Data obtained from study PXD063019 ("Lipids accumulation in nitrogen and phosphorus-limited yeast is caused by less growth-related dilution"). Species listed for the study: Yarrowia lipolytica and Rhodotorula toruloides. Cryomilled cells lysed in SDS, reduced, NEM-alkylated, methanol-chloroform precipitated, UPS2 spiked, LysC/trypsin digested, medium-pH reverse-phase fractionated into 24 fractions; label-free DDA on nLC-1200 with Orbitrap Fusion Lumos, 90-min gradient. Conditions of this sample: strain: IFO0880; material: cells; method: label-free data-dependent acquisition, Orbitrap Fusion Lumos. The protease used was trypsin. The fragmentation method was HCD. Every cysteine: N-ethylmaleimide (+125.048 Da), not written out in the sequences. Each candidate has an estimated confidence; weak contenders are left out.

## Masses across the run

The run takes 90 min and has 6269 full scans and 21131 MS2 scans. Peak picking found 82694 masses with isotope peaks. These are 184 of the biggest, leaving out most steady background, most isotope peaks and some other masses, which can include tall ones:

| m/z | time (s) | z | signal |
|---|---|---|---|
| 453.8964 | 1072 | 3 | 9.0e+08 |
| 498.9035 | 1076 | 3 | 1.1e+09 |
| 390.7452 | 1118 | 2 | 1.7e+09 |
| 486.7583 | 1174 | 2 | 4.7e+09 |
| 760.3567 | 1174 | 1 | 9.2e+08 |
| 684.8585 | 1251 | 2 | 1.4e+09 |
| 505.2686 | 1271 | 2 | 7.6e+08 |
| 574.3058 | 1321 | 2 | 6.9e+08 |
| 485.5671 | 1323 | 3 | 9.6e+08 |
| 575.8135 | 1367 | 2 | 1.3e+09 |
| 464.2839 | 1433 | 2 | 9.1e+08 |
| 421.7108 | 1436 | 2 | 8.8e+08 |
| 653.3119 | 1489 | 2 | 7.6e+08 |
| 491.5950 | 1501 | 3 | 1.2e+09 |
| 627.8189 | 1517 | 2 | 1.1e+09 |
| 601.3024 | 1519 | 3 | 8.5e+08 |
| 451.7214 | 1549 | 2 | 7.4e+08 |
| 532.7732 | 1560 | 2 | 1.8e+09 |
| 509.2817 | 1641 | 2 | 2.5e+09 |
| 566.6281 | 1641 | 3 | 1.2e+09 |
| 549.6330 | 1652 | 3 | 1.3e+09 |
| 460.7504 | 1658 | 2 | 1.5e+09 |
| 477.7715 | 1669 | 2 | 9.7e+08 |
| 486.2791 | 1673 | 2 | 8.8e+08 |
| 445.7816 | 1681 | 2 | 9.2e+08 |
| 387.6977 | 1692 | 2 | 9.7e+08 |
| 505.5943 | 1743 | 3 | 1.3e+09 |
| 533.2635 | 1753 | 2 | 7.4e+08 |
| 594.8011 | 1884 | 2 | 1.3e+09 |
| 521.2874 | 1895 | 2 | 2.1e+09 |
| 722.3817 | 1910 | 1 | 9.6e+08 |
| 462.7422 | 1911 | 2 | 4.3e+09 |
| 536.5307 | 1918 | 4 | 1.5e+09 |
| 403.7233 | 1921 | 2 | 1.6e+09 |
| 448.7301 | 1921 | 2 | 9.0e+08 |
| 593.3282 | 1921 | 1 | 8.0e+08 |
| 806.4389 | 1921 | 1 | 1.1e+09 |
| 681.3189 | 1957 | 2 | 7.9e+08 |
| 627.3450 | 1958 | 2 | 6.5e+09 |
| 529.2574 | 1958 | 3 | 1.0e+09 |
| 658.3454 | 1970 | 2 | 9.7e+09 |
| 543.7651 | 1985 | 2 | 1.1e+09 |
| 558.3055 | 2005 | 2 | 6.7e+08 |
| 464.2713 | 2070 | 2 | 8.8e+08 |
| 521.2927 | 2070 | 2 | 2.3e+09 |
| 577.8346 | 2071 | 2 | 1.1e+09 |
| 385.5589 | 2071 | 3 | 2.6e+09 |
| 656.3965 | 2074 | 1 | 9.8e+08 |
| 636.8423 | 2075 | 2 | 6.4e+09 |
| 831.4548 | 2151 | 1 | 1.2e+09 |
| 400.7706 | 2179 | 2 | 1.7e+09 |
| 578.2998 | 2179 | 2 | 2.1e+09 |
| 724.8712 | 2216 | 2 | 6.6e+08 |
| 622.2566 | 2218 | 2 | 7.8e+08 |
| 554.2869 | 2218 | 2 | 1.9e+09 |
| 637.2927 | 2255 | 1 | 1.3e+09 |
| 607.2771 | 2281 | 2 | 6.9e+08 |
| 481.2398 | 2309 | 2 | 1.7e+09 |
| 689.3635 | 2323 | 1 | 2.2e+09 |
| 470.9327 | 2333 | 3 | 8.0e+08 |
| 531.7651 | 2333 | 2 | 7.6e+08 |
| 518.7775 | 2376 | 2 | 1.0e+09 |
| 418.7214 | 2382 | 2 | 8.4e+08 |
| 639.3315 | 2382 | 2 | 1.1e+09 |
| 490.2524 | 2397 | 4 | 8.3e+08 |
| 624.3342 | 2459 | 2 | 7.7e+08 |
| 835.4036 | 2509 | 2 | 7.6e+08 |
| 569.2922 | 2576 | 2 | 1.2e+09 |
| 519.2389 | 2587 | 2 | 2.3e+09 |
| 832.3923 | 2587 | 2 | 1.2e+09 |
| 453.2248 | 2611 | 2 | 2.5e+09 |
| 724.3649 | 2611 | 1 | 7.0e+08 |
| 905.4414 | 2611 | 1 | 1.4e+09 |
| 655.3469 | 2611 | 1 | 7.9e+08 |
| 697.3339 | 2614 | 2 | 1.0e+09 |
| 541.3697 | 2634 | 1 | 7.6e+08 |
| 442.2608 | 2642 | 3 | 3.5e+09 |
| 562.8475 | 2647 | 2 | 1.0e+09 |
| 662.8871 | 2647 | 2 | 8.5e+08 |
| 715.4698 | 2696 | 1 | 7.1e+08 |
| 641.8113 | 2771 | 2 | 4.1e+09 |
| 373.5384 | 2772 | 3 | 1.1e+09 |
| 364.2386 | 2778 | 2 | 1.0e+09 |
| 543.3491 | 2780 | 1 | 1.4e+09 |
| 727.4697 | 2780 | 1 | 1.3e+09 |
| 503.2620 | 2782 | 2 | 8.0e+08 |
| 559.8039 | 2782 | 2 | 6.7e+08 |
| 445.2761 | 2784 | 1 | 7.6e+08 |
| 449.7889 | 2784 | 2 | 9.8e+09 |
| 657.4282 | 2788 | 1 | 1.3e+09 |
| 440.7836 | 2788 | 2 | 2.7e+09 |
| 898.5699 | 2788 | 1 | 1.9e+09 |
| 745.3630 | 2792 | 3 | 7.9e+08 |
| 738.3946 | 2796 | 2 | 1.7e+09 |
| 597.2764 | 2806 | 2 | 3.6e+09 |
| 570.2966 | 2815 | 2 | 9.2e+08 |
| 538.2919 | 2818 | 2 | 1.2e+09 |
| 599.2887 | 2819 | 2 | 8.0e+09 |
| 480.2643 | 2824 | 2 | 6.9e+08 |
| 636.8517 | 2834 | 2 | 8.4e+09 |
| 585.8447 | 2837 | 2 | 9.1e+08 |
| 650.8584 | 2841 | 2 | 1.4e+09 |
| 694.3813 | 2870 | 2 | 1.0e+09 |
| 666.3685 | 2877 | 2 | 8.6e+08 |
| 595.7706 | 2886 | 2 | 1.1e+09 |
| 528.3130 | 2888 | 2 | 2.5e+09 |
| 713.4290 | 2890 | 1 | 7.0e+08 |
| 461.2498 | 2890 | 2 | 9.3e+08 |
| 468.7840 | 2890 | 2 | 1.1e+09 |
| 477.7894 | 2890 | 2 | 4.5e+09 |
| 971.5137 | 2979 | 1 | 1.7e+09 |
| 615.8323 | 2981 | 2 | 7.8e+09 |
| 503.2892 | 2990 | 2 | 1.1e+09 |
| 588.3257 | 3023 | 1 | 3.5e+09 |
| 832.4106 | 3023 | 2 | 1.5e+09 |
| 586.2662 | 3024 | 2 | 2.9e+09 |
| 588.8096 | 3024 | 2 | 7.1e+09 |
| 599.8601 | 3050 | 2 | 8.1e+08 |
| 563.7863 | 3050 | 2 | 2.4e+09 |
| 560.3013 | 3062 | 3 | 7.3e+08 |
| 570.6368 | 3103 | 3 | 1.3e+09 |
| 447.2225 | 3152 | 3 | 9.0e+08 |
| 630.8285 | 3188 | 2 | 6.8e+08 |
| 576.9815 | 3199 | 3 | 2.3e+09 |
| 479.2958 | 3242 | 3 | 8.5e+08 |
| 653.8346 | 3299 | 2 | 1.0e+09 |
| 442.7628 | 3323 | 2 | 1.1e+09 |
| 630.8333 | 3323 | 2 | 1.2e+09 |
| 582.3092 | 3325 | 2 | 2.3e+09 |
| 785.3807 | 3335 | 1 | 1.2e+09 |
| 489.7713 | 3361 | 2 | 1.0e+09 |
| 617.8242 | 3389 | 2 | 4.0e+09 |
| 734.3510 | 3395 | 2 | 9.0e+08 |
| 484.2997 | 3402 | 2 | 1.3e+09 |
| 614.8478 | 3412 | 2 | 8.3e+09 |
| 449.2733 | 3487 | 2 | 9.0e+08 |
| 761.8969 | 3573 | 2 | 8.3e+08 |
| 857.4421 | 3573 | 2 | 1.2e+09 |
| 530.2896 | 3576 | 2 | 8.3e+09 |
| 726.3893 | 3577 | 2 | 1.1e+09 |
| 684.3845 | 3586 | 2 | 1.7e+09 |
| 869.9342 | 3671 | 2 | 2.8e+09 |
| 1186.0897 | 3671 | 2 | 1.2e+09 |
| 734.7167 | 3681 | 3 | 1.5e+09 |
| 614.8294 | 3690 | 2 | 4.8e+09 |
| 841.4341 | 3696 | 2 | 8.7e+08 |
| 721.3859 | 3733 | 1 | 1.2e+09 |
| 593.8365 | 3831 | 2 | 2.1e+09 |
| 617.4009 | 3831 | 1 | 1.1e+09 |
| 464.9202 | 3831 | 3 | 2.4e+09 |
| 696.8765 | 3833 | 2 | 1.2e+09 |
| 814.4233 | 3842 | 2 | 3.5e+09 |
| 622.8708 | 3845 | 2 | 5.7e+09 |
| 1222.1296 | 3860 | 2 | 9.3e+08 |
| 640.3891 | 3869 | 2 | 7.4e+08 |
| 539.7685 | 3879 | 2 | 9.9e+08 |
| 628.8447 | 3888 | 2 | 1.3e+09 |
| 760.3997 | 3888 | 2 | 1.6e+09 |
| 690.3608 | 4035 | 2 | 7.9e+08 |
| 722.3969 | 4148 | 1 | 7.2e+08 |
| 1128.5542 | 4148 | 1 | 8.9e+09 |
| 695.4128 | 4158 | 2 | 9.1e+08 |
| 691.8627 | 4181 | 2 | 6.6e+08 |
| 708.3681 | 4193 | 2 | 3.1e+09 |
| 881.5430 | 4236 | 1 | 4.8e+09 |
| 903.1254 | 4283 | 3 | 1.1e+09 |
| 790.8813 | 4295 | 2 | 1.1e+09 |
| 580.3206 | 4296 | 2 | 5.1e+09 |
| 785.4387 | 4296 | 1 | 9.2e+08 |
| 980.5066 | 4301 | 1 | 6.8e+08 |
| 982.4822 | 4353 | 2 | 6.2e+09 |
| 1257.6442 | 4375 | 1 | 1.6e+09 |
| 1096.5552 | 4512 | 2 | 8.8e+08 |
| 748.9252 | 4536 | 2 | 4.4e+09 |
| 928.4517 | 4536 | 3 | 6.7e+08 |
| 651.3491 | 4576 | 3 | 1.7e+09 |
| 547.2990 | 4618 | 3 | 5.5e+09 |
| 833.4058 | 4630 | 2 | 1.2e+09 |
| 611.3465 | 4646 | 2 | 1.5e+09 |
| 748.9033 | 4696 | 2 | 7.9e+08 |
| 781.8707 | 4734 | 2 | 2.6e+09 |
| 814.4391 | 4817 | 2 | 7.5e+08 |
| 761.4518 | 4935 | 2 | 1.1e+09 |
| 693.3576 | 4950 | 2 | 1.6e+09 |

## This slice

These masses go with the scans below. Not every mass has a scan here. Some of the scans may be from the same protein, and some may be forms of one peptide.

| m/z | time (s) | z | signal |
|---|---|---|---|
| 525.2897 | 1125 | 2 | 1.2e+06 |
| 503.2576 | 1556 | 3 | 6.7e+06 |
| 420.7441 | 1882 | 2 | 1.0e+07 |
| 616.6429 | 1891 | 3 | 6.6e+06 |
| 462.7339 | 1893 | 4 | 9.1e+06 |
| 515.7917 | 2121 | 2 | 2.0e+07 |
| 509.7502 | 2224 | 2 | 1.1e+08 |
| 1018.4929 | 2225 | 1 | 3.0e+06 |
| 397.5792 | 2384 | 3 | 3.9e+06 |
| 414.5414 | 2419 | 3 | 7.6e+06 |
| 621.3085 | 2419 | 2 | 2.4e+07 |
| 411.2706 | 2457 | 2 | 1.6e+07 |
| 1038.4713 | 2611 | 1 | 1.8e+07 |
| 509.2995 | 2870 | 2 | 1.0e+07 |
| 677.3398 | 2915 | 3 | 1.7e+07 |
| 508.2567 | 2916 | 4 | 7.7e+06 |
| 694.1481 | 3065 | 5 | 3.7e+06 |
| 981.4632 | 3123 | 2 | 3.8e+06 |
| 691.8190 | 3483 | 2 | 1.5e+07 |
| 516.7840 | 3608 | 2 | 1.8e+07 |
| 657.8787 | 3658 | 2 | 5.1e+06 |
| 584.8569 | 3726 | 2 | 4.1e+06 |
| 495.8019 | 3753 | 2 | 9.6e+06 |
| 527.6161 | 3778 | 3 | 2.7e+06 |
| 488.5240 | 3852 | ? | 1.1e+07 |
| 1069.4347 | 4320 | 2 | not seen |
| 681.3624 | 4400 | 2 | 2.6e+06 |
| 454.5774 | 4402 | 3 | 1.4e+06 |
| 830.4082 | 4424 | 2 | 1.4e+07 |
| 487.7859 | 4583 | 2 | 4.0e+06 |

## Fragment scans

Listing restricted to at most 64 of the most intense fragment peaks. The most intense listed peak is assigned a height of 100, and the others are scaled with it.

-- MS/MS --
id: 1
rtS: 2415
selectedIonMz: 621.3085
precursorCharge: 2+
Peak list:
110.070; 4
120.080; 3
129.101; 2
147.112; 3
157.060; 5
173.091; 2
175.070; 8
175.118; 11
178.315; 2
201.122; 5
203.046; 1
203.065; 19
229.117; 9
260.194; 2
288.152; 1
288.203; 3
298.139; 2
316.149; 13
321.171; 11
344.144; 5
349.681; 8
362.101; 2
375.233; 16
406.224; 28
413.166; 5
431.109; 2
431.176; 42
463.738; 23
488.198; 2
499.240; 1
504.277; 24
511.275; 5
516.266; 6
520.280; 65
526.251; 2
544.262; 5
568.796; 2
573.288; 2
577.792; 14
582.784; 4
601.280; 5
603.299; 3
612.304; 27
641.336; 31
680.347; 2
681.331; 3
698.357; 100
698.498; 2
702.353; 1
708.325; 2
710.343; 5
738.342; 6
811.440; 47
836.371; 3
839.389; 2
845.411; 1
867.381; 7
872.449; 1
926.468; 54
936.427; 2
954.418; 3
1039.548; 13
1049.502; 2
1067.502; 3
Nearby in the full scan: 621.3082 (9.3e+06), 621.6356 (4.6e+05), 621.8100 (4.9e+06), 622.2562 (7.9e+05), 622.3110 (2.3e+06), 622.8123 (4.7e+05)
Candidates:
1) SDLDLGHESLR (99%)
Protein: RING-type E3 ubiquitin transferase (FGENESH: predicted gene_14.171, A0A0K3CQK8)
Labelled peaks:
imm H	110.070
a2	175.070
y1	175.118
int(SL)	201.122
b2	203.065
int(DL)	229.117
a3	288.152
y2	288.203
b3-H2O	298.139
b3	316.149
y5^2	321.171
int(DLD)	344.144
y6^2	349.681
y3	375.233
y7^2	406.224
b4-H2O	413.166
b4	431.176
y8^2	463.738
y4	504.277
y9-H2O^2	511.275
a5	516.266
y9^2	520.280
b5-H2O	526.251
b5	544.262
a6	573.288
y10^2	577.792
b6	601.280
precursor-H2O^2	612.304
y5	641.336
y6-H2O	680.347
y6-NH3	681.331
y6	698.357
a7	710.343
b7	738.342
y7	811.440
a8	839.389
b8	867.381
y8	926.468
b9	954.418
y9	1039.548
b10	1067.502

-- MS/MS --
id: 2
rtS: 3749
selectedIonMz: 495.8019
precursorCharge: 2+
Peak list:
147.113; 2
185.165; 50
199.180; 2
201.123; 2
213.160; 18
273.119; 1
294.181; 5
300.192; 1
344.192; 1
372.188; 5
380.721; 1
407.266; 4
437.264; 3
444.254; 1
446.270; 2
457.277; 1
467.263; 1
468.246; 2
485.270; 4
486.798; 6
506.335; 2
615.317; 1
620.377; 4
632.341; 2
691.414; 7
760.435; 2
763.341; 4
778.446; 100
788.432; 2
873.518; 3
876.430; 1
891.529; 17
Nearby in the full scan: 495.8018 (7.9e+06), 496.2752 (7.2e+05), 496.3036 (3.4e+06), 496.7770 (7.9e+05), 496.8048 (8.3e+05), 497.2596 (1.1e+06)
Candidates:
1) VLSANVLFK (99%)
Protein: BY PROTMAP: gi|342320177|gb|EGU12119.1| WD-repeat-containing protein [Rhodotorula glutinis ATCC 204091] (FGENESH: predicted gene_11.53, A0A0K3CR65)
Labelled peaks:
y1	147.113
a2	185.165
int(LS)	201.123
b2	213.160
int(SAN)	273.119
y2	294.181
b3	300.192
int(SANV)	372.188
y7-H2O^2	380.721
y3	407.266
y8-H2O^2	437.264
y8^2	446.270
a5	457.277
b5-H2O	467.263
b5-NH3	468.246
b5	485.270
precursor-H2O^2	486.798
y4	506.335
y5	620.377
y6	691.414
y7-H2O	760.435
y7	778.446
y8-H2O	873.518
y8	891.529

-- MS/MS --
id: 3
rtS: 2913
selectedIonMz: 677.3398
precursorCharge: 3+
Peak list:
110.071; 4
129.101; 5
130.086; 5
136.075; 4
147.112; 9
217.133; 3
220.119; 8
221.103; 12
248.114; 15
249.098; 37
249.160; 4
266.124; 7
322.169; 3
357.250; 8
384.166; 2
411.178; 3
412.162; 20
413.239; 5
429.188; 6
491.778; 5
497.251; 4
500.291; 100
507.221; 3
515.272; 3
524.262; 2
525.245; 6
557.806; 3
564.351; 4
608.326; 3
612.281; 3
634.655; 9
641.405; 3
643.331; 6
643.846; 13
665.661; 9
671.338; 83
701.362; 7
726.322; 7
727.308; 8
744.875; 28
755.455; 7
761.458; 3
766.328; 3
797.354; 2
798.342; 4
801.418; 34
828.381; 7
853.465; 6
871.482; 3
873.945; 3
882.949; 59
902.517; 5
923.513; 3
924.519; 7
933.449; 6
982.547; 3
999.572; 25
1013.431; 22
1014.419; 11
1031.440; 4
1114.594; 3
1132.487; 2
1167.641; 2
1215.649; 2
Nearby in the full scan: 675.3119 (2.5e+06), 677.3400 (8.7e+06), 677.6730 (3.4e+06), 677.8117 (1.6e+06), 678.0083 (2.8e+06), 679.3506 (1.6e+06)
Candidates:
1) QHYLSDATDPFNRQPLK (99%)
Protein: RING-type E3 ubiquitin transferase (FGENESH: predicted gene_14.171, A0A0K3CQK8)
Labelled peaks:
imm H	110.071
y1-H2O	129.101
y1-NH3	130.086
imm Y	136.075
y1	147.112
b2-H2O	248.114
b2-NH3	249.098
b2	266.124
y3	357.250
b3-H2O	411.178
b3-NH3	412.162
b3	429.188
y8-NH3^2	491.778
y8^2	500.291
b9-H2O^2	507.221
int(PFNR)	515.272
b4-H2O	524.262
b4-NH3	525.245
y9^2	557.806
y10^2	608.326
b5-NH3	612.281
y16^3	634.655
y5	641.405
int(PFNRQ)	643.331
y11^2	643.846
precursor-H2O^3	671.338
y12^2	701.362
b6-H2O	726.322
b6-NH3	727.308
y13^2	744.875
y6	755.455
b7-H2O	797.354
b7-NH3	798.342
y14^2	801.418
b14-H2O^2	828.381
y15-H2O^2	873.945
y15^2	882.949
y7	902.517
b16-H2O^2	933.449
y8-NH3	982.547
y8	999.572
b9-H2O	1013.431
b9-NH3	1014.419
b9	1031.440
y9	1114.594
y10	1215.649

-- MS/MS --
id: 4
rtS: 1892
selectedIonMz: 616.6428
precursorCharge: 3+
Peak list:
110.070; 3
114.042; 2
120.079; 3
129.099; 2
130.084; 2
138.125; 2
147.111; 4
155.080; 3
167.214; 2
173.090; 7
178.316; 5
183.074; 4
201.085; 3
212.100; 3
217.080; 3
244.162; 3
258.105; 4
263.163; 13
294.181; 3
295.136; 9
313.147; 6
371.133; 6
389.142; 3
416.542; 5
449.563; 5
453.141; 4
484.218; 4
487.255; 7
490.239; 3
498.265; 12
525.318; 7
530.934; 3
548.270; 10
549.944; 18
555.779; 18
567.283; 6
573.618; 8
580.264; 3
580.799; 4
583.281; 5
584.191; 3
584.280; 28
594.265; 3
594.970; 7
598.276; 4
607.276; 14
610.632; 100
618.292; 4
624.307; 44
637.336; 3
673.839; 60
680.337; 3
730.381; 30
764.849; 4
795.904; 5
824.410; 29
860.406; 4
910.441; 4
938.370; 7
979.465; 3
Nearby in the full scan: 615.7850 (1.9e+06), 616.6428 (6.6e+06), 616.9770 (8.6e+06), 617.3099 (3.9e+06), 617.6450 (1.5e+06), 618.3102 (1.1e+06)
Candidates:
1) EAGMIVHDQNVEPRPR (99%)
Protein: C2H2-type domain-containing protein (AAT19DRAFT_10102, A0A2S9ZZS3)
Labelled peaks:
imm H	110.070
a2	173.090
b2-H2O	183.074
b2	201.085
b3	258.105
y4^2	263.163
b4-H2O	371.133
b4	389.142
b5-H2O	484.218
y8^2	498.265
y4	525.318
y13^3	530.934
y14^3	549.944
y9^2	555.779
y15^3	573.618
b6-H2O	583.281
precursor-H2O^3	610.632
y10^2	624.307
y5-NH3	637.336
y11^2	673.839
y12^2	730.381
y13^2	795.904
y14^2	824.410

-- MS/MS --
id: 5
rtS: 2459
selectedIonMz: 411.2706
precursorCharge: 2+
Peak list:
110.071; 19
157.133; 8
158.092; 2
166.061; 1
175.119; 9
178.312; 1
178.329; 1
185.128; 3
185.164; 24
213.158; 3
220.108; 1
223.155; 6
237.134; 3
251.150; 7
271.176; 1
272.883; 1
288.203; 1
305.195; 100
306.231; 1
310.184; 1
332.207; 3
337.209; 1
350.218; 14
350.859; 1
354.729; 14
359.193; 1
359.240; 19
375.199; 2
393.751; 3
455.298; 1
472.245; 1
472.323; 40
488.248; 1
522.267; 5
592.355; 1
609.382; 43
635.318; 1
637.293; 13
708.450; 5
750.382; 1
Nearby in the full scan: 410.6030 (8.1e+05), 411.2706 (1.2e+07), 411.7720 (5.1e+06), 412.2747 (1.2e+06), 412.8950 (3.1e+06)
Candidates:
1) LVHLALR (90%)
Protein: eIF-2-alpha kinase activator GCN1 (FGENESH: predicted gene_2.539, A0A0K3C738)
Labelled peaks:
imm H	110.071
int(LA-CO)	157.133
y1-NH3	158.092
y1	175.119
int(LA)	185.128
a2	185.164
b2	213.158
int(HL-CO)	223.155
int(VH)	237.134
int(HL)	251.150
y2-NH3	271.176
y2	288.203
y5^2	305.195
b3-H2O	332.207
b3	350.218
y6^2	354.729
y3	359.240
y4-NH3	455.298
y4	472.323
y5-NH3	592.355
y5	609.382
y6	708.450

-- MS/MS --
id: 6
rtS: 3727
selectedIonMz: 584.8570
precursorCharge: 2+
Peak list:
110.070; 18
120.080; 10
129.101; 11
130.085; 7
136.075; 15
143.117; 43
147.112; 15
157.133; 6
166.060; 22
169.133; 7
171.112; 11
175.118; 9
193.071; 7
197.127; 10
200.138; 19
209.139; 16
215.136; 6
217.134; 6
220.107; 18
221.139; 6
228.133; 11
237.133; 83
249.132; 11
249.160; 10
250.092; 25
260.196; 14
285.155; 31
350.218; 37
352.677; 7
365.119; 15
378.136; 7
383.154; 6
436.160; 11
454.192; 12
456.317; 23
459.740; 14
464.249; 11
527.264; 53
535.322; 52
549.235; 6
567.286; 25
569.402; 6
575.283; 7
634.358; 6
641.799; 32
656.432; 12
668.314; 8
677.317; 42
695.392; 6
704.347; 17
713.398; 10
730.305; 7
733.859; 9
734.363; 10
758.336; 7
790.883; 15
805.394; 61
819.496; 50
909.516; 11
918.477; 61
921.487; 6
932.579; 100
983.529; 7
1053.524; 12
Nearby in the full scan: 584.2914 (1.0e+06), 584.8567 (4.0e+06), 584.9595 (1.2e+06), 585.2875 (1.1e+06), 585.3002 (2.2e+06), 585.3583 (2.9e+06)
Candidates:
1) VHLYSLPVLK (99%)
Protein: BY PROTMAP: gi|647398085|emb|CDR41712.1| RHTO0S06e04676g1_1 [Rhodosporidium toruloides] (FGENESH: predicted gene_3.367, A0A0K3CBY4)
Labelled peaks:
imm H	110.070
y1-H2O	129.101
y1-NH3	130.085
imm Y	136.075
y1	147.112
a2	209.139
b2	237.133
y2	260.196
b3	350.218
y4	456.317
y9^2	535.322
y5	569.402
y6	656.432
b6-H2O	695.392
b6	713.398
y7	819.496
b8	909.516
y8	932.579

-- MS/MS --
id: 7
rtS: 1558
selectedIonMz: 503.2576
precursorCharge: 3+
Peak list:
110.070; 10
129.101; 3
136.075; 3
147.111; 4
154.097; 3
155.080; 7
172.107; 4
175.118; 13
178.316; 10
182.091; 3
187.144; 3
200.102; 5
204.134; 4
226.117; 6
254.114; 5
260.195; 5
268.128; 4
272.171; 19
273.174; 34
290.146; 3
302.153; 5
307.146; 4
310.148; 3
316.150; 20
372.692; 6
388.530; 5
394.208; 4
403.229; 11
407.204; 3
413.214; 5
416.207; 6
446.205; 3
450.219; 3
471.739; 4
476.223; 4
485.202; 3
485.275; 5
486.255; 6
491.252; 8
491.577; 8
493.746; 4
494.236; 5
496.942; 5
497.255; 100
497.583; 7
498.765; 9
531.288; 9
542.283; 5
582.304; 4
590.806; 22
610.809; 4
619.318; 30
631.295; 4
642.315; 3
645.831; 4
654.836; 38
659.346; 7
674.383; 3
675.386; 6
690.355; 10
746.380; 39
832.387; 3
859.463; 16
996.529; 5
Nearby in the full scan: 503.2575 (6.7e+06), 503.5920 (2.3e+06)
Candidates:
1) QAAGPSHLSQQIDR (99%)
Protein: FGENESH: predicted gene_12.102 protein (FGENESH: predicted gene_12.102, A0A0K3CSB8)
Labelled peaks:
imm H	110.070
int(GP)	155.080
a2	172.107
y1	175.118
b2-H2O	182.091
b2	200.102
int(AGP)	226.117
b3-NH3	254.114
y2	290.146
b4-H2O	310.148
b7-H2O^2	316.150
b8-H2O^2	372.692
y3	403.229
b5-H2O	407.204
y11^3	413.214
b9-H2O^2	416.207
b6-H2O	494.236
precursor-H2O^3	497.255
precursor-NH3^3	497.583
y8^2	498.765
y4	531.288
y9^2	542.283
y10^2	590.806
y11-NH3^2	610.809
y11^2	619.318
b7-H2O	631.295
y5-NH3	642.315
y12-H2O^2	645.831
y12^2	654.836
y5	659.346
y13^2	690.355
y6	746.380
b9-NH3	832.387
y7	859.463
y8	996.529

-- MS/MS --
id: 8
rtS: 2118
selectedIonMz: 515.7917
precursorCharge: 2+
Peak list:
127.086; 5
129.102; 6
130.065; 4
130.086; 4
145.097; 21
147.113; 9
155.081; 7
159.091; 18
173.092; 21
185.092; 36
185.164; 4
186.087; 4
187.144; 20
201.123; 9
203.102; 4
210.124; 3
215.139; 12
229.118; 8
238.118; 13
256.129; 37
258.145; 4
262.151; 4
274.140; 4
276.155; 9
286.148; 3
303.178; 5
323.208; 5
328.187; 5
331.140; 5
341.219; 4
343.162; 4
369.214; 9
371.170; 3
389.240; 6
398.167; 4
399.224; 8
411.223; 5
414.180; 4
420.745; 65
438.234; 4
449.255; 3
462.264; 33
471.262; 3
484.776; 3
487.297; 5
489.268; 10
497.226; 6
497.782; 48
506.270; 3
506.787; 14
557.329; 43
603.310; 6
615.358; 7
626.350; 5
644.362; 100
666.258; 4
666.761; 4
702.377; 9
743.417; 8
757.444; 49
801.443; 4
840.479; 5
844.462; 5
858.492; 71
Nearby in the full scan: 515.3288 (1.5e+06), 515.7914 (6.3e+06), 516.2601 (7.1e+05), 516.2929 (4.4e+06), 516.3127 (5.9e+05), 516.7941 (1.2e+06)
Candidates:
1) ATTLSPAIEK (99%)
Protein: Uncharacterized protein (FGENESH: predicted gene_7.368, A0A0K3CHK7)
Labelled peaks:
y1-H2O	129.102
y1-NH3	130.086
a2	145.097
y1	147.113
b2-H2O	155.081
b2	173.092
int(SP)	185.092
int(TL-CO)	187.144
int(LS)	201.123
int(TT)	203.102
int(TL)	215.139
b3-H2O	256.129
y2-H2O	258.145
b3	274.140
y2	276.155
b4-H2O	369.214
y3	389.240
int(TLSP)	399.224
int(PAIE)	411.223
y8-H2O^2	420.745
precursor-H2O^2	506.787
y5	557.329
y6-H2O	626.350
y6	644.362
y7	757.444
y8-H2O	840.479
y8	858.492

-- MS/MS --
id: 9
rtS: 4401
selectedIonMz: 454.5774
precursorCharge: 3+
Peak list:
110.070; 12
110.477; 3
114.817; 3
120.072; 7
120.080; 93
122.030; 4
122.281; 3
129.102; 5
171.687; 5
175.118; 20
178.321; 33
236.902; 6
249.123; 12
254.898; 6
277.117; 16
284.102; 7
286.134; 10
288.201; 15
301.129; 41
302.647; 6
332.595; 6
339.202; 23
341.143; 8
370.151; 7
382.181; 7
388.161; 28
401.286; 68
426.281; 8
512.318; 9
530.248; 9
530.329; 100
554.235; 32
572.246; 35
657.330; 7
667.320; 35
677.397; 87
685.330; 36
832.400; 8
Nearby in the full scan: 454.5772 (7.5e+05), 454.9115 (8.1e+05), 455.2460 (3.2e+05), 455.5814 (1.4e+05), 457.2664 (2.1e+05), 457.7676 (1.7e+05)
Candidates:
1) YHSPSIFELIR (99%)
Protein: Nucleus protein (Rt10032_c02g1220, A0A511K9Z3)
Labelled peaks:
imm H	110.070
imm F	120.080
y1	175.118
int(FE-CO)	249.123
int(FE)	277.117
y2	288.201
b2	301.129
y5^2	339.202
b3-H2O	370.151
b3	388.161
y3	401.286
y4-H2O	512.318
y4	530.329
b5-H2O	554.235
b5	572.246
a6	657.330
b6-H2O	667.320
y5	677.397
b6	685.330
b7	832.400

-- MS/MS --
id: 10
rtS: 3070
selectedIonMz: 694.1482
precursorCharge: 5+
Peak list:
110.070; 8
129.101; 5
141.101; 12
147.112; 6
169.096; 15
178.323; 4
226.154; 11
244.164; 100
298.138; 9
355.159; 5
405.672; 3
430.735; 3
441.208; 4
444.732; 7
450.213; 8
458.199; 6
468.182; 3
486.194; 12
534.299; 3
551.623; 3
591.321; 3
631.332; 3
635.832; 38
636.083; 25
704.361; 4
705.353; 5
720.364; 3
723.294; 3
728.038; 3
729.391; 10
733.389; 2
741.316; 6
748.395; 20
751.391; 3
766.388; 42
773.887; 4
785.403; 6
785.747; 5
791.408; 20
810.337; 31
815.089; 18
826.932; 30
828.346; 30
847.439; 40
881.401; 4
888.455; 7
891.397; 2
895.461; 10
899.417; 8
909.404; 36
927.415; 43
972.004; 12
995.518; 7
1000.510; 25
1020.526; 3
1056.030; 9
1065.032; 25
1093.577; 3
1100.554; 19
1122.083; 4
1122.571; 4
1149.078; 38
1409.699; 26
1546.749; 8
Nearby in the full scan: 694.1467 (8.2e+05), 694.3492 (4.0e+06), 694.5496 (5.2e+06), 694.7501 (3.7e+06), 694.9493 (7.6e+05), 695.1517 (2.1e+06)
Candidates:
1) SSSSHPSASVPAEGPVSLHPSLGRPLTNSEAADPK (90%)
Protein: BY PROTMAP: gi|472587456|gb|EMS24952.1| cytochrome c oxidase copper chaperone [Rhodosporidium toruloides NP11] gi|647398504|emb|CDR42520.1| RHTO0S07e00342g1_1 [Rhodosporidium toruloides] (FGENESH: predicted gene_12.10, A0A0K3CJY1)
Labelled peaks:
imm H	110.070
y1-H2O	129.101
int(PA-CO)	141.101
y1	147.112
int(PA)	169.096
y2-H2O	226.154
y2	244.164
int(PAE)	298.138
int(PAEG)	355.159
b9-H2O^2	405.672
a5	458.199
b5-H2O	468.182
b5	486.194
int(PVSLH)	534.299
y16^3	551.623
y21^3	729.391
b8	741.316
y22^3	748.395
y23^3	791.408
b9-H2O	810.337
y24^3	815.089
y16^2	826.932
b9	828.346
y25^3	847.439
y17^2	895.461
a10	899.417
b10-H2O	909.404
b10	927.415
y19^2	995.518
y21^2	1093.577
y22^2	1122.083

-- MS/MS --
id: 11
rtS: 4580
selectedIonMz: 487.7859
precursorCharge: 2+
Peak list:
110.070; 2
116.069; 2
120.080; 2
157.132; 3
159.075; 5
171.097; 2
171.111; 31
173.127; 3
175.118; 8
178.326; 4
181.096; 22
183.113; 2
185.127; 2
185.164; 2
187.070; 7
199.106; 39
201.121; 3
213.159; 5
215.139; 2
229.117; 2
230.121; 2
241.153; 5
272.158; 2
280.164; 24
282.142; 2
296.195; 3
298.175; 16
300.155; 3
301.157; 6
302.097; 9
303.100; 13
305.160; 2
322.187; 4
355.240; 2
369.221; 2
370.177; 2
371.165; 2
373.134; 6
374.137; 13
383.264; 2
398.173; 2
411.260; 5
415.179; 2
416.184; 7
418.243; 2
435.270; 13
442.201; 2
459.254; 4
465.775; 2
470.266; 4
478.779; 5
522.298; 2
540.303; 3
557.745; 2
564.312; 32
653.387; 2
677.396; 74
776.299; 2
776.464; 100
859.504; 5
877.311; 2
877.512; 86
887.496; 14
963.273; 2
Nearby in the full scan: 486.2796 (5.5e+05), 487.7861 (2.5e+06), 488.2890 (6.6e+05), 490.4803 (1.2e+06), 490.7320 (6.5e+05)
Candidates:
1) PTVLELFR (99%)
Protein: RHTO0S03e02190g1_1 (RHTO0S_03e02190g, A0A061ARS6)
Labelled peaks:
imm F	120.080
a2	171.111
int(TV-CO)	173.127
y1	175.118
b2-H2O	181.096
int(TV-H2O)	183.113
int(VL-CO)	185.164
b2	199.106
int(TV)	201.121
int(VL)	213.159
b3-H2O	280.164
b3	298.175
y2-NH3	305.160
y2	322.187
a4	383.264
b4	411.260
y3-NH3	418.243
y3	435.270
precursor-H2O^2	478.779
b5	540.303
y4	564.312
b6	653.387
y5	677.396
y6	776.464
y7-H2O	859.504
y7	877.512

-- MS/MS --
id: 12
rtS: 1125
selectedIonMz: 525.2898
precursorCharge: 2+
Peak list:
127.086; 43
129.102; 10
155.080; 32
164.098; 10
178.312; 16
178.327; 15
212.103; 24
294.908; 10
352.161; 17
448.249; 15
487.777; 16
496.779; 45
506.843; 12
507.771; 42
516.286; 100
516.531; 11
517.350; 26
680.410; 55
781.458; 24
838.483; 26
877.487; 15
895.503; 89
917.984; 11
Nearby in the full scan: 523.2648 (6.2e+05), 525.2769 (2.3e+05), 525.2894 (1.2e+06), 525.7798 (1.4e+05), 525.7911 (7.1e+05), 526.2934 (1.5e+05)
Candidates:
1) GPGGTYTIRK (99%)
Protein: DHS-like NAD/FAD-binding domain-containing protein (FGENESH: predicted gene_3.597, A0A0K3CCM5)
Labelled peaks:
a2	127.086
y1-H2O	129.102
b2	155.080
b3	212.103
b5-H2O	352.161
y8^2	448.249
y9-H2O^2	487.777
y9^2	496.779
precursor-H2O^2	516.286
y4	517.350
y5	680.410
y6	781.458
y7	838.483
y8-H2O	877.487
y8	895.503

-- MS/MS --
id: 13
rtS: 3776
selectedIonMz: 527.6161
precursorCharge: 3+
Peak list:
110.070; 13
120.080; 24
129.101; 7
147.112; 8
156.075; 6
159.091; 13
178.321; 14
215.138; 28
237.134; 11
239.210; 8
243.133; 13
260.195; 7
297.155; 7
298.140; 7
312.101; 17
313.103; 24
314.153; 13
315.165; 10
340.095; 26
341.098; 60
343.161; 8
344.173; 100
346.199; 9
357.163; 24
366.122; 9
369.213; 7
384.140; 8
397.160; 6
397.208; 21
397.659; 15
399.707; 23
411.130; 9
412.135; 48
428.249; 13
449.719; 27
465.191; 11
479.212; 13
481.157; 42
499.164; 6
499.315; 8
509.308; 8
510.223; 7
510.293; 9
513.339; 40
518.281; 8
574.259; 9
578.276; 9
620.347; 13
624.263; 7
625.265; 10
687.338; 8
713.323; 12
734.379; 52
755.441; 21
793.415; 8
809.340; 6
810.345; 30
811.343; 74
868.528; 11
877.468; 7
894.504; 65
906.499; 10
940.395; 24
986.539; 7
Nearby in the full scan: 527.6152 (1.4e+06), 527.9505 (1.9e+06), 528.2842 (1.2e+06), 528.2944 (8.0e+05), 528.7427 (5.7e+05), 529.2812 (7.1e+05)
Candidates: unknown

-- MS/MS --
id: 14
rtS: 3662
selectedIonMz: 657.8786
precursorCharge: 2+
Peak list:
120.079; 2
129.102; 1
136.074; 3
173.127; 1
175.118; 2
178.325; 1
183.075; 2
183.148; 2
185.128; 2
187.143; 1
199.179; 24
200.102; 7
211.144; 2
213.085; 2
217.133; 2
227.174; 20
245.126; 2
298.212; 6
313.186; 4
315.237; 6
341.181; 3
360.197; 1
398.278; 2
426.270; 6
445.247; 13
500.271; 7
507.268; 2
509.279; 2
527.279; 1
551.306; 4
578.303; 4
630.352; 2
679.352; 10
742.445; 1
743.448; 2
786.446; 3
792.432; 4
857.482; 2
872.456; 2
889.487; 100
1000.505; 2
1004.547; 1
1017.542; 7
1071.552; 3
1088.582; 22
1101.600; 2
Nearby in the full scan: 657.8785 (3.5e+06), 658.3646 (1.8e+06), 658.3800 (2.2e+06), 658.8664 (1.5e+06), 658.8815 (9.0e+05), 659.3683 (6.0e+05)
Candidates:
1) LIAQPITAFNAR (99%)
Protein: eIF-2-alpha kinase activator GCN1 (FGENESH: predicted gene_2.539, A0A0K3C738)
Labelled peaks:
imm F	120.079
y1	175.118
int(PI-CO)	183.148
int(IA)	185.128
a2	199.179
int(AQ)	200.102
int(PI)	211.144
b2	227.174
b3	298.212
int(IAQ)	313.186
y3	360.197
a4	398.278
b4	426.270
y8^2	445.247
y9-H2O^2	500.271
y4	507.268
y9^2	509.279
y5	578.303
y6	679.352
y7	792.432
y8-NH3	872.456
y8	889.487
y9-NH3	1000.505
y9	1017.542
y10-NH3	1071.552
y10	1088.582

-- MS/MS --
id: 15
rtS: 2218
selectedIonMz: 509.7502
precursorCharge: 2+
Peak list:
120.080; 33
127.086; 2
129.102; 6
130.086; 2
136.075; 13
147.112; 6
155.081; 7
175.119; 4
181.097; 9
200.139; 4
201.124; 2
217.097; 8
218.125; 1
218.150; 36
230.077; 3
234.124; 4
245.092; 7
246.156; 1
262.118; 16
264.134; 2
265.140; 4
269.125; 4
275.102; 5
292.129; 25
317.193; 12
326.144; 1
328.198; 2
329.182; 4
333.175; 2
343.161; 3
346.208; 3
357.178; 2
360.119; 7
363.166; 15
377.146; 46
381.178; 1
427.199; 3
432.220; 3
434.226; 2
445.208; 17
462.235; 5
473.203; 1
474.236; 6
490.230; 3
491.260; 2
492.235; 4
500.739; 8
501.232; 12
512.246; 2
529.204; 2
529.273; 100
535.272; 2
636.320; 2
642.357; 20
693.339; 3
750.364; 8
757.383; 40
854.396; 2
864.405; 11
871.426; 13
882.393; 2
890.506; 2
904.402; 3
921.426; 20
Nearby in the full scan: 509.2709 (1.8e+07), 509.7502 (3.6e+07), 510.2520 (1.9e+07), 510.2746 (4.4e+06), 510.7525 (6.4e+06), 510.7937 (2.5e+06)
Candidates:
1) FNDLPDAAR (99%)
Protein: RHTO0S02e01508g1_1 (RHTO0S_02e01508g, A0A061AFS0)
Labelled peaks:
imm F	120.080
y1	175.119
int(ND)	230.077
a2	234.124
b2-NH3	245.092
y2	246.156
b2	262.118
y5^2	265.140
y3	317.193
int(NDL)	343.161
b3-NH3	360.119
b3	377.146
y4	432.220
a4	462.235
b4-NH3	473.203
b4	490.230
y5-NH3	512.246
y5	529.273
y6	642.357
y7	757.383
y8-NH3	854.396
y8	871.426

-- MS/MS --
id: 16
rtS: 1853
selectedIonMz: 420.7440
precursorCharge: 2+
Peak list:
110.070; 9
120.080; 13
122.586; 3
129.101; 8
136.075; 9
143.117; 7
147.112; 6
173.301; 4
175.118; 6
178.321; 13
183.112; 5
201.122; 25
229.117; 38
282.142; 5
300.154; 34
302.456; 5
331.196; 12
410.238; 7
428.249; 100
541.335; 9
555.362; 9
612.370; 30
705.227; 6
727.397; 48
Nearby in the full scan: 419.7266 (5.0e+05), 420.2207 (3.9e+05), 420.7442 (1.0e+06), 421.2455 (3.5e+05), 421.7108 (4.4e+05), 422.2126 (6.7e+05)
Candidates:
1) IDALPPSK (99%)
Protein: BY PROTMAP: gi|342321617|gb|EGU13550.1| Proteophosphoglycan ppg4 [Rhodotorula glutinis ATCC 204091] (FGENESH: predicted gene_8.97, A0A0K3CMJ6)
Labelled peaks:
y1-H2O	129.101
y1	147.112
a2	201.122
b2	229.117
b3-H2O	282.142
b3	300.154
y3	331.196
y4-H2O	410.238
y4	428.249
y5	541.335
y6	612.370
y7	727.397

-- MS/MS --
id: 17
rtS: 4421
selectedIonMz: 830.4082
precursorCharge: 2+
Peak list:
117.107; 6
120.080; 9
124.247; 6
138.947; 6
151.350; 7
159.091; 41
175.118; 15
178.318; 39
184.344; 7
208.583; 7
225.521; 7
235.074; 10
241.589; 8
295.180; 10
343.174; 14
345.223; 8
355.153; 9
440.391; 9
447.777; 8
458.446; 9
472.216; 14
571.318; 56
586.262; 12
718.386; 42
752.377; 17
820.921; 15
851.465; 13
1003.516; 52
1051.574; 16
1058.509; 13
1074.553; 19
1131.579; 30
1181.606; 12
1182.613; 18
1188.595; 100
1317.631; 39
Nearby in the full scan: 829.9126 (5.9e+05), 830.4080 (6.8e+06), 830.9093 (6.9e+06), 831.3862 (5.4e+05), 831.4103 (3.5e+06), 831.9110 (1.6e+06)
Candidates:
1) VGWEGGAGDIFPEAVR (99%)
Protein: DHS-like NAD/FAD-binding domain-containing protein (FGENESH: predicted gene_3.597, A0A0K3CCM5)
Labelled peaks:
imm F	120.080
imm W	159.091
y1	175.118
b3	343.174
y3	345.223
b4	472.216
y5	571.318
b6	586.262
y6	718.386
y9	1003.516
y10	1074.553
y11	1131.579
y12	1188.595
y13	1317.631

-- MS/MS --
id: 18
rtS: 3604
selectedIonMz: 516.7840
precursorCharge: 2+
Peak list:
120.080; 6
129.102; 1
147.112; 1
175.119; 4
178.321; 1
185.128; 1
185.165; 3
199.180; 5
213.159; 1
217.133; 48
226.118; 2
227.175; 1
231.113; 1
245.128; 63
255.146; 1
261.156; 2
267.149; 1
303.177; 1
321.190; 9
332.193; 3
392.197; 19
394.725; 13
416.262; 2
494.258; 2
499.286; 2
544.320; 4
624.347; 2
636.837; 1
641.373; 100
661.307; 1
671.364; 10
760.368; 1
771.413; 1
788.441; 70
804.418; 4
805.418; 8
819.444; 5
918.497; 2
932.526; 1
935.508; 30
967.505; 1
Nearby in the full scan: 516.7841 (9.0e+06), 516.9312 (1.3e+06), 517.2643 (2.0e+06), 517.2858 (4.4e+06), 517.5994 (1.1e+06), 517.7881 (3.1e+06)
Candidates:
1) PFFPQLQR (99%)
Protein: eIF-2-alpha kinase activator GCN1 (FGENESH: predicted gene_2.539, A0A0K3C738)
Labelled peaks:
imm F	120.080
y1	175.119
a2	217.133
int(PQ)	226.118
b2	245.128
y2	303.177
y5^2	321.190
b3	392.197
y6^2	394.725
y3	416.262
y4	544.320
y5-NH3	624.347
y5	641.373
y6-NH3	771.413
y6	788.441
y7	935.508

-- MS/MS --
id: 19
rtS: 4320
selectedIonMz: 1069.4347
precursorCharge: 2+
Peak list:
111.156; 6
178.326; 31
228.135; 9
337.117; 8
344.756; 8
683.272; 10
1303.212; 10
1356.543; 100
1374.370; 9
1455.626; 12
Candidates:
1) YEDFQVPACDQCGGPMK (60%)
Protein: DHS-like NAD/FAD-binding domain-containing protein (FGENESH: predicted gene_3.597, A0A0K3CCM5), if the peptide is right
Labelled peaks:
int(QV)	228.135
b5	683.272
y11	1356.543
y12	1455.626

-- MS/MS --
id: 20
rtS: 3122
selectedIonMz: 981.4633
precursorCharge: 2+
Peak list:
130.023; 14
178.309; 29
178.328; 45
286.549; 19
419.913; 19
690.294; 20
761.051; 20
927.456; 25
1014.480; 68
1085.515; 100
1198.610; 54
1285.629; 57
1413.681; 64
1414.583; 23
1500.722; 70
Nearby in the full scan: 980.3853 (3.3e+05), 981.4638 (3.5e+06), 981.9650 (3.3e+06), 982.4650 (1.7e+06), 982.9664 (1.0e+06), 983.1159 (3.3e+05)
Candidates:
1) ATSAMSGASLASSTSSATAFR (90%)
Protein: Uncharacterized protein (FGENESH: predicted gene_7.368, A0A0K3CHK7)
Labelled peaks:
y9	927.456
y10	1014.480
y11	1085.515
y12	1198.610
y13	1285.629
y15	1413.681
y16	1500.722

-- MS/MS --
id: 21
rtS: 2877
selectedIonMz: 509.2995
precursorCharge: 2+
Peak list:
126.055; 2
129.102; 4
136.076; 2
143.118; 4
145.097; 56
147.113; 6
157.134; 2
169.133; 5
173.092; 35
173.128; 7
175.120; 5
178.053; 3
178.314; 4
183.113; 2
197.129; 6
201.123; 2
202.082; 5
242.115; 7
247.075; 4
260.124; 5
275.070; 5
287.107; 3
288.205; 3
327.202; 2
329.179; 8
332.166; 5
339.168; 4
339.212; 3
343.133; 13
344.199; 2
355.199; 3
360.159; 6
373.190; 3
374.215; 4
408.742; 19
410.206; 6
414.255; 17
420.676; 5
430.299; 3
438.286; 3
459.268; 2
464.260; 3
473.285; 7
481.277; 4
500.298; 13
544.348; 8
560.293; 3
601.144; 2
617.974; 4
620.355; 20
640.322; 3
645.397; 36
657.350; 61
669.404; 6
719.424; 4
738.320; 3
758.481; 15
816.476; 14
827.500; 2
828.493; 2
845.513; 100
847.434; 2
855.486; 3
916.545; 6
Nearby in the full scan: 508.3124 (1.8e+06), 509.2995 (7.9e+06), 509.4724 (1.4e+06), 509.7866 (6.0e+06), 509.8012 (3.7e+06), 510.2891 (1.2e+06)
Candidates:
1) TASLTNGLIK (99%)
Protein: eIF-2-alpha kinase activator GCN1 (FGENESH: predicted gene_2.539, A0A0K3C738)
Labelled peaks:
y1-H2O	129.102
a2	145.097
y1	147.113
b2	173.092
int(SL-CO)	173.128
int(SL-H2O)	183.113
int(SL)	201.123
b3-H2O	242.115
b3	260.124
b4-H2O	355.199
y8-H2O^2	414.255
y4	430.299
precursor-H2O^2	500.298
y5	544.348
y6	645.397
y7	758.481
y8-H2O	827.500
y8-NH3	828.493
y8	845.513
y9	916.545

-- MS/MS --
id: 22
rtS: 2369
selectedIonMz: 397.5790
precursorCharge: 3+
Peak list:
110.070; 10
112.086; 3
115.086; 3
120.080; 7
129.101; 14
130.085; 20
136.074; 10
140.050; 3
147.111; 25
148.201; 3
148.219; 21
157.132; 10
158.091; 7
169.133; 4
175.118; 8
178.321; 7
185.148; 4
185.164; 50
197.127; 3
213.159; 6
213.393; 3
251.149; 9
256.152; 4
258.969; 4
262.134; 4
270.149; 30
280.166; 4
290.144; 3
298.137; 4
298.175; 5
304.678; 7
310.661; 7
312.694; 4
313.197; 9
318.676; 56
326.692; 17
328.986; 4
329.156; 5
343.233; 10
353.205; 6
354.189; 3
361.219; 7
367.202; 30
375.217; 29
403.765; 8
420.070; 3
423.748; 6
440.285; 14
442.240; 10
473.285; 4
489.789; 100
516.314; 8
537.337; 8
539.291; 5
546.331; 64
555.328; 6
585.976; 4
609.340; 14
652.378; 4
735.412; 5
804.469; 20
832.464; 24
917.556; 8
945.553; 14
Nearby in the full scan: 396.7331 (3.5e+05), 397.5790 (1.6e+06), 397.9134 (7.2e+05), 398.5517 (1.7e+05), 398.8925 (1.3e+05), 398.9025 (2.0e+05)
Candidates:
1) VIGDRLPPPVK (99%)
Protein: eIF-2-alpha kinase activator GCN1 (FGENESH: predicted gene_2.539, A0A0K3C738)
Labelled peaks:
imm R-NH3	112.086
y1-H2O	129.101
y1-NH3	130.085
y1	147.111
int(PV-CO)	169.133
a2	185.164
int(PV)	197.127
b2	213.159
int(GDR)	329.156
y3	343.233
y7^2	403.765
y4	440.285
int(IGDR)	442.240
y9^2	489.789
y5	537.337
y10^2	546.331
a9	917.556
b9	945.553

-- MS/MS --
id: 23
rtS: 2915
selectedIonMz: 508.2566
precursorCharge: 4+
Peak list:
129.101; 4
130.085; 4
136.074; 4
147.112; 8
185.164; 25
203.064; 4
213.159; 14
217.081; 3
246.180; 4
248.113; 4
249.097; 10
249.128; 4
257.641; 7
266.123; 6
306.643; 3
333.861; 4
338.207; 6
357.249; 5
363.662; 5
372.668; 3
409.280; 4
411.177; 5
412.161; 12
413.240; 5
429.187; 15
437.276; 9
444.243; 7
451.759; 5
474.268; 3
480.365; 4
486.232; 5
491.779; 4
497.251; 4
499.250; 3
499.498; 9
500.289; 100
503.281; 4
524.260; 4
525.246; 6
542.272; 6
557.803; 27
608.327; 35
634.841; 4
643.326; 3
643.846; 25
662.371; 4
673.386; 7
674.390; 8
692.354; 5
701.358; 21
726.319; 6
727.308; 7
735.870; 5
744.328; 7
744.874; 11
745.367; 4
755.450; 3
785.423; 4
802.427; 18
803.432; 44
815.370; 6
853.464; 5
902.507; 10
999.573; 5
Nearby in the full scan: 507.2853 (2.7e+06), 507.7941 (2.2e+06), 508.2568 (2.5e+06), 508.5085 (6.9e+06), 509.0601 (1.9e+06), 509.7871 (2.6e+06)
Same neutral mass as scan 3, in a different charge state and at about the same time. Shared peaks include scan 3's y6, y8, y8^2, y9^2, y10^2, y11^2, y12^2 and y13^2.
Candidates:
1) QHYLSDATDPFNRQPLK (99%)
Protein: RING-type E3 ubiquitin transferase (FGENESH: predicted gene_14.171, A0A0K3CQK8)
Labelled peaks:
y1-H2O	129.101
y1-NH3	130.085
imm Y	136.074
y1	147.112
int(SD)	203.064
int(TD)	217.081
b2-H2O	248.113
b2-NH3	249.097
b2	266.123
b5-NH3^2	306.643
y8^3	333.861
y3	357.249
b6-H2O^2	363.662
b6^2	372.668
b3-H2O	411.177
b3-NH3	412.161
b3	429.187
y7^2	451.759
y8-NH3^2	491.779
y8^2	500.289
b4-H2O	524.260
b4-NH3	525.246
b4	542.272
y9^2	557.803
y10^2	608.327
y11-H2O^2	634.841
int(PFNRQ)	643.326
y11^2	643.846
y12-H2O^2	692.354
y12^2	701.358
b6-H2O	726.319
b6-NH3	727.308
y13-H2O^2	735.870
b6	744.328
y13^2	744.874
y6	755.450
b7	815.370
y8	999.573

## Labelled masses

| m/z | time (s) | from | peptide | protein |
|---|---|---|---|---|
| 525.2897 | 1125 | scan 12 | GPGGTYTIRK | DHS-like NAD/FAD-binding domain-containing protein (A0A0K3CCM5) |
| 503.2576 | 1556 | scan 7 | QAAGPSHLSQQIDR | FGENESH: predicted gene_12.102 protein (A0A0K3CSB8) |
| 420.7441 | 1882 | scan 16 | IDALPPSK | BY PROTMAP: gi|342321617|gb|EGU13550.1| Proteophosphoglycan ppg4 [Rhodotorula glutinis ATCC 204091] (A0A0K3CMJ6) |
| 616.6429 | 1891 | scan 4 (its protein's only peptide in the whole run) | EAGMIVHDQNVEPRPR | C2H2-type domain-containing protein (A0A2S9ZZS3) (rests on one peptide) |
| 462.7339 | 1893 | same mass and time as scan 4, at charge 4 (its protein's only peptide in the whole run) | EAGMIVHDQNVEPRPR | C2H2-type domain-containing protein (A0A2S9ZZS3) (rests on one peptide) |
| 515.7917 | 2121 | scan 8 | ATTLSPAIEK | Uncharacterized protein (A0A0K3CHK7) |
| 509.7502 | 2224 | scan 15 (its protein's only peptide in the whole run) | FNDLPDAAR | RHTO0S02e01508g1_1 (A0A061AFS0) (rests on one peptide) |
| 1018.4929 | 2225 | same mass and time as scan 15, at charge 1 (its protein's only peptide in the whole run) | FNDLPDAAR | RHTO0S02e01508g1_1 (A0A061AFS0) (rests on one peptide) |
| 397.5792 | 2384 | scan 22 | VIGDRLPPPVK | eIF-2-alpha kinase activator GCN1 (A0A0K3C738) |
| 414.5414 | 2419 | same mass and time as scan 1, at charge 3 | SDLDLGHESLR | RING-type E3 ubiquitin transferase (A0A0K3CQK8) |
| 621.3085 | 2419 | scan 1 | SDLDLGHESLR | RING-type E3 ubiquitin transferase (A0A0K3CQK8) |
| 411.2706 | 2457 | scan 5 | LVHLALR | eIF-2-alpha kinase activator GCN1 (A0A0K3C738) |
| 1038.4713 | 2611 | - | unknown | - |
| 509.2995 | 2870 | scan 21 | TASLTNGLIK | eIF-2-alpha kinase activator GCN1 (A0A0K3C738) |
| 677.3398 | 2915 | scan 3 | QHYLSDATDPFNRQPLK | RING-type E3 ubiquitin transferase (A0A0K3CQK8) |
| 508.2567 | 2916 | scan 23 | QHYLSDATDPFNRQPLK | RING-type E3 ubiquitin transferase (A0A0K3CQK8) |
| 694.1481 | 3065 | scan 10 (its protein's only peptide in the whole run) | SSSSHPSASVPAEGPVSLHPSLGRPLTNSEAADPK | BY PROTMAP: gi|472587456|gb|EMS24952.1| cytochrome c oxidase copper chaperone [Rhodosporidium toruloides NP11] gi|647398504|emb|CDR42520.1| RHTO0S07e00342g1_1 [Rhodosporidium toruloides] (A0A0K3CJY1) (rests on one peptide) |
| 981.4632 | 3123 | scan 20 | ATSAMSGASLASSTSSATAFR | Uncharacterized protein (A0A0K3CHK7) |
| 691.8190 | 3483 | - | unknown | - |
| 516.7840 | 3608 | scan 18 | PFFPQLQR | eIF-2-alpha kinase activator GCN1 (A0A0K3C738) |
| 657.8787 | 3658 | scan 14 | LIAQPITAFNAR | eIF-2-alpha kinase activator GCN1 (A0A0K3C738) |
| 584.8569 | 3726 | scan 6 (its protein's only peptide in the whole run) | VHLYSLPVLK | BY PROTMAP: gi|647398085|emb|CDR41712.1| RHTO0S06e04676g1_1 [Rhodosporidium toruloides] (A0A0K3CBY4) (rests on one peptide) |
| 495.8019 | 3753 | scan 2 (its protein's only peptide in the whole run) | VLSANVLFK | BY PROTMAP: gi|342320177|gb|EGU12119.1| WD-repeat-containing protein [Rhodotorula glutinis ATCC 204091] (A0A0K3CR65) (rests on one peptide) |
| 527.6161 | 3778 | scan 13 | unknown | - |
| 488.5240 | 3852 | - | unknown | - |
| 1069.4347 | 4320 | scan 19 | YEDFQVPACDQCGGPMK (uncertain) | DHS-like NAD/FAD-binding domain-containing protein (A0A0K3CCM5), if the peptide is right |
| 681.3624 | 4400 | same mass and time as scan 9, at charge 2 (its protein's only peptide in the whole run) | YHSPSIFELIR | Nucleus protein (A0A511K9Z3) (rests on one peptide) |
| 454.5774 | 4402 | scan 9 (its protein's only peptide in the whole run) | YHSPSIFELIR | Nucleus protein (A0A511K9Z3) (rests on one peptide) |
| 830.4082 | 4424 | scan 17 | VGWEGGAGDIFPEAVR | DHS-like NAD/FAD-binding domain-containing protein (A0A0K3CCM5) |
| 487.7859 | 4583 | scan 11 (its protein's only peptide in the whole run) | PTVLELFR | RHTO0S03e02190g1_1 (A0A061ARS6) (rests on one peptide) |

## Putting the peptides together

- Scans 1, 3 and 23: 2 peptides of RING-type E3 ubiquitin transferase (FGENESH: predicted gene_14.171, A0A0K3CQK8). These scans cover residues 881-891 and 1057-1073 of its 1112 residues.
- Scans 5, 14, 18, 21 and 22: 5 peptides of eIF-2-alpha kinase activator GCN1 (FGENESH: predicted gene_2.539, A0A0K3C738). These scans cover residues 100-109, 640-646, 2098-2109, 2328-2338 and 2358-2365 of its 2569 residues.
- Scans 8 and 20: 2 peptides of Uncharacterized protein (FGENESH: predicted gene_7.368, A0A0K3CHK7). These scans cover residues 167-176 and 282-302 of its 619 residues.
- Scans 12 and 17: 2 peptides of DHS-like NAD/FAD-binding domain-containing protein (FGENESH: predicted gene_3.597, A0A0K3CCM5). These scans cover residues 40-49 and 294-309 of its 343 residues. Scan 19 may belong here too.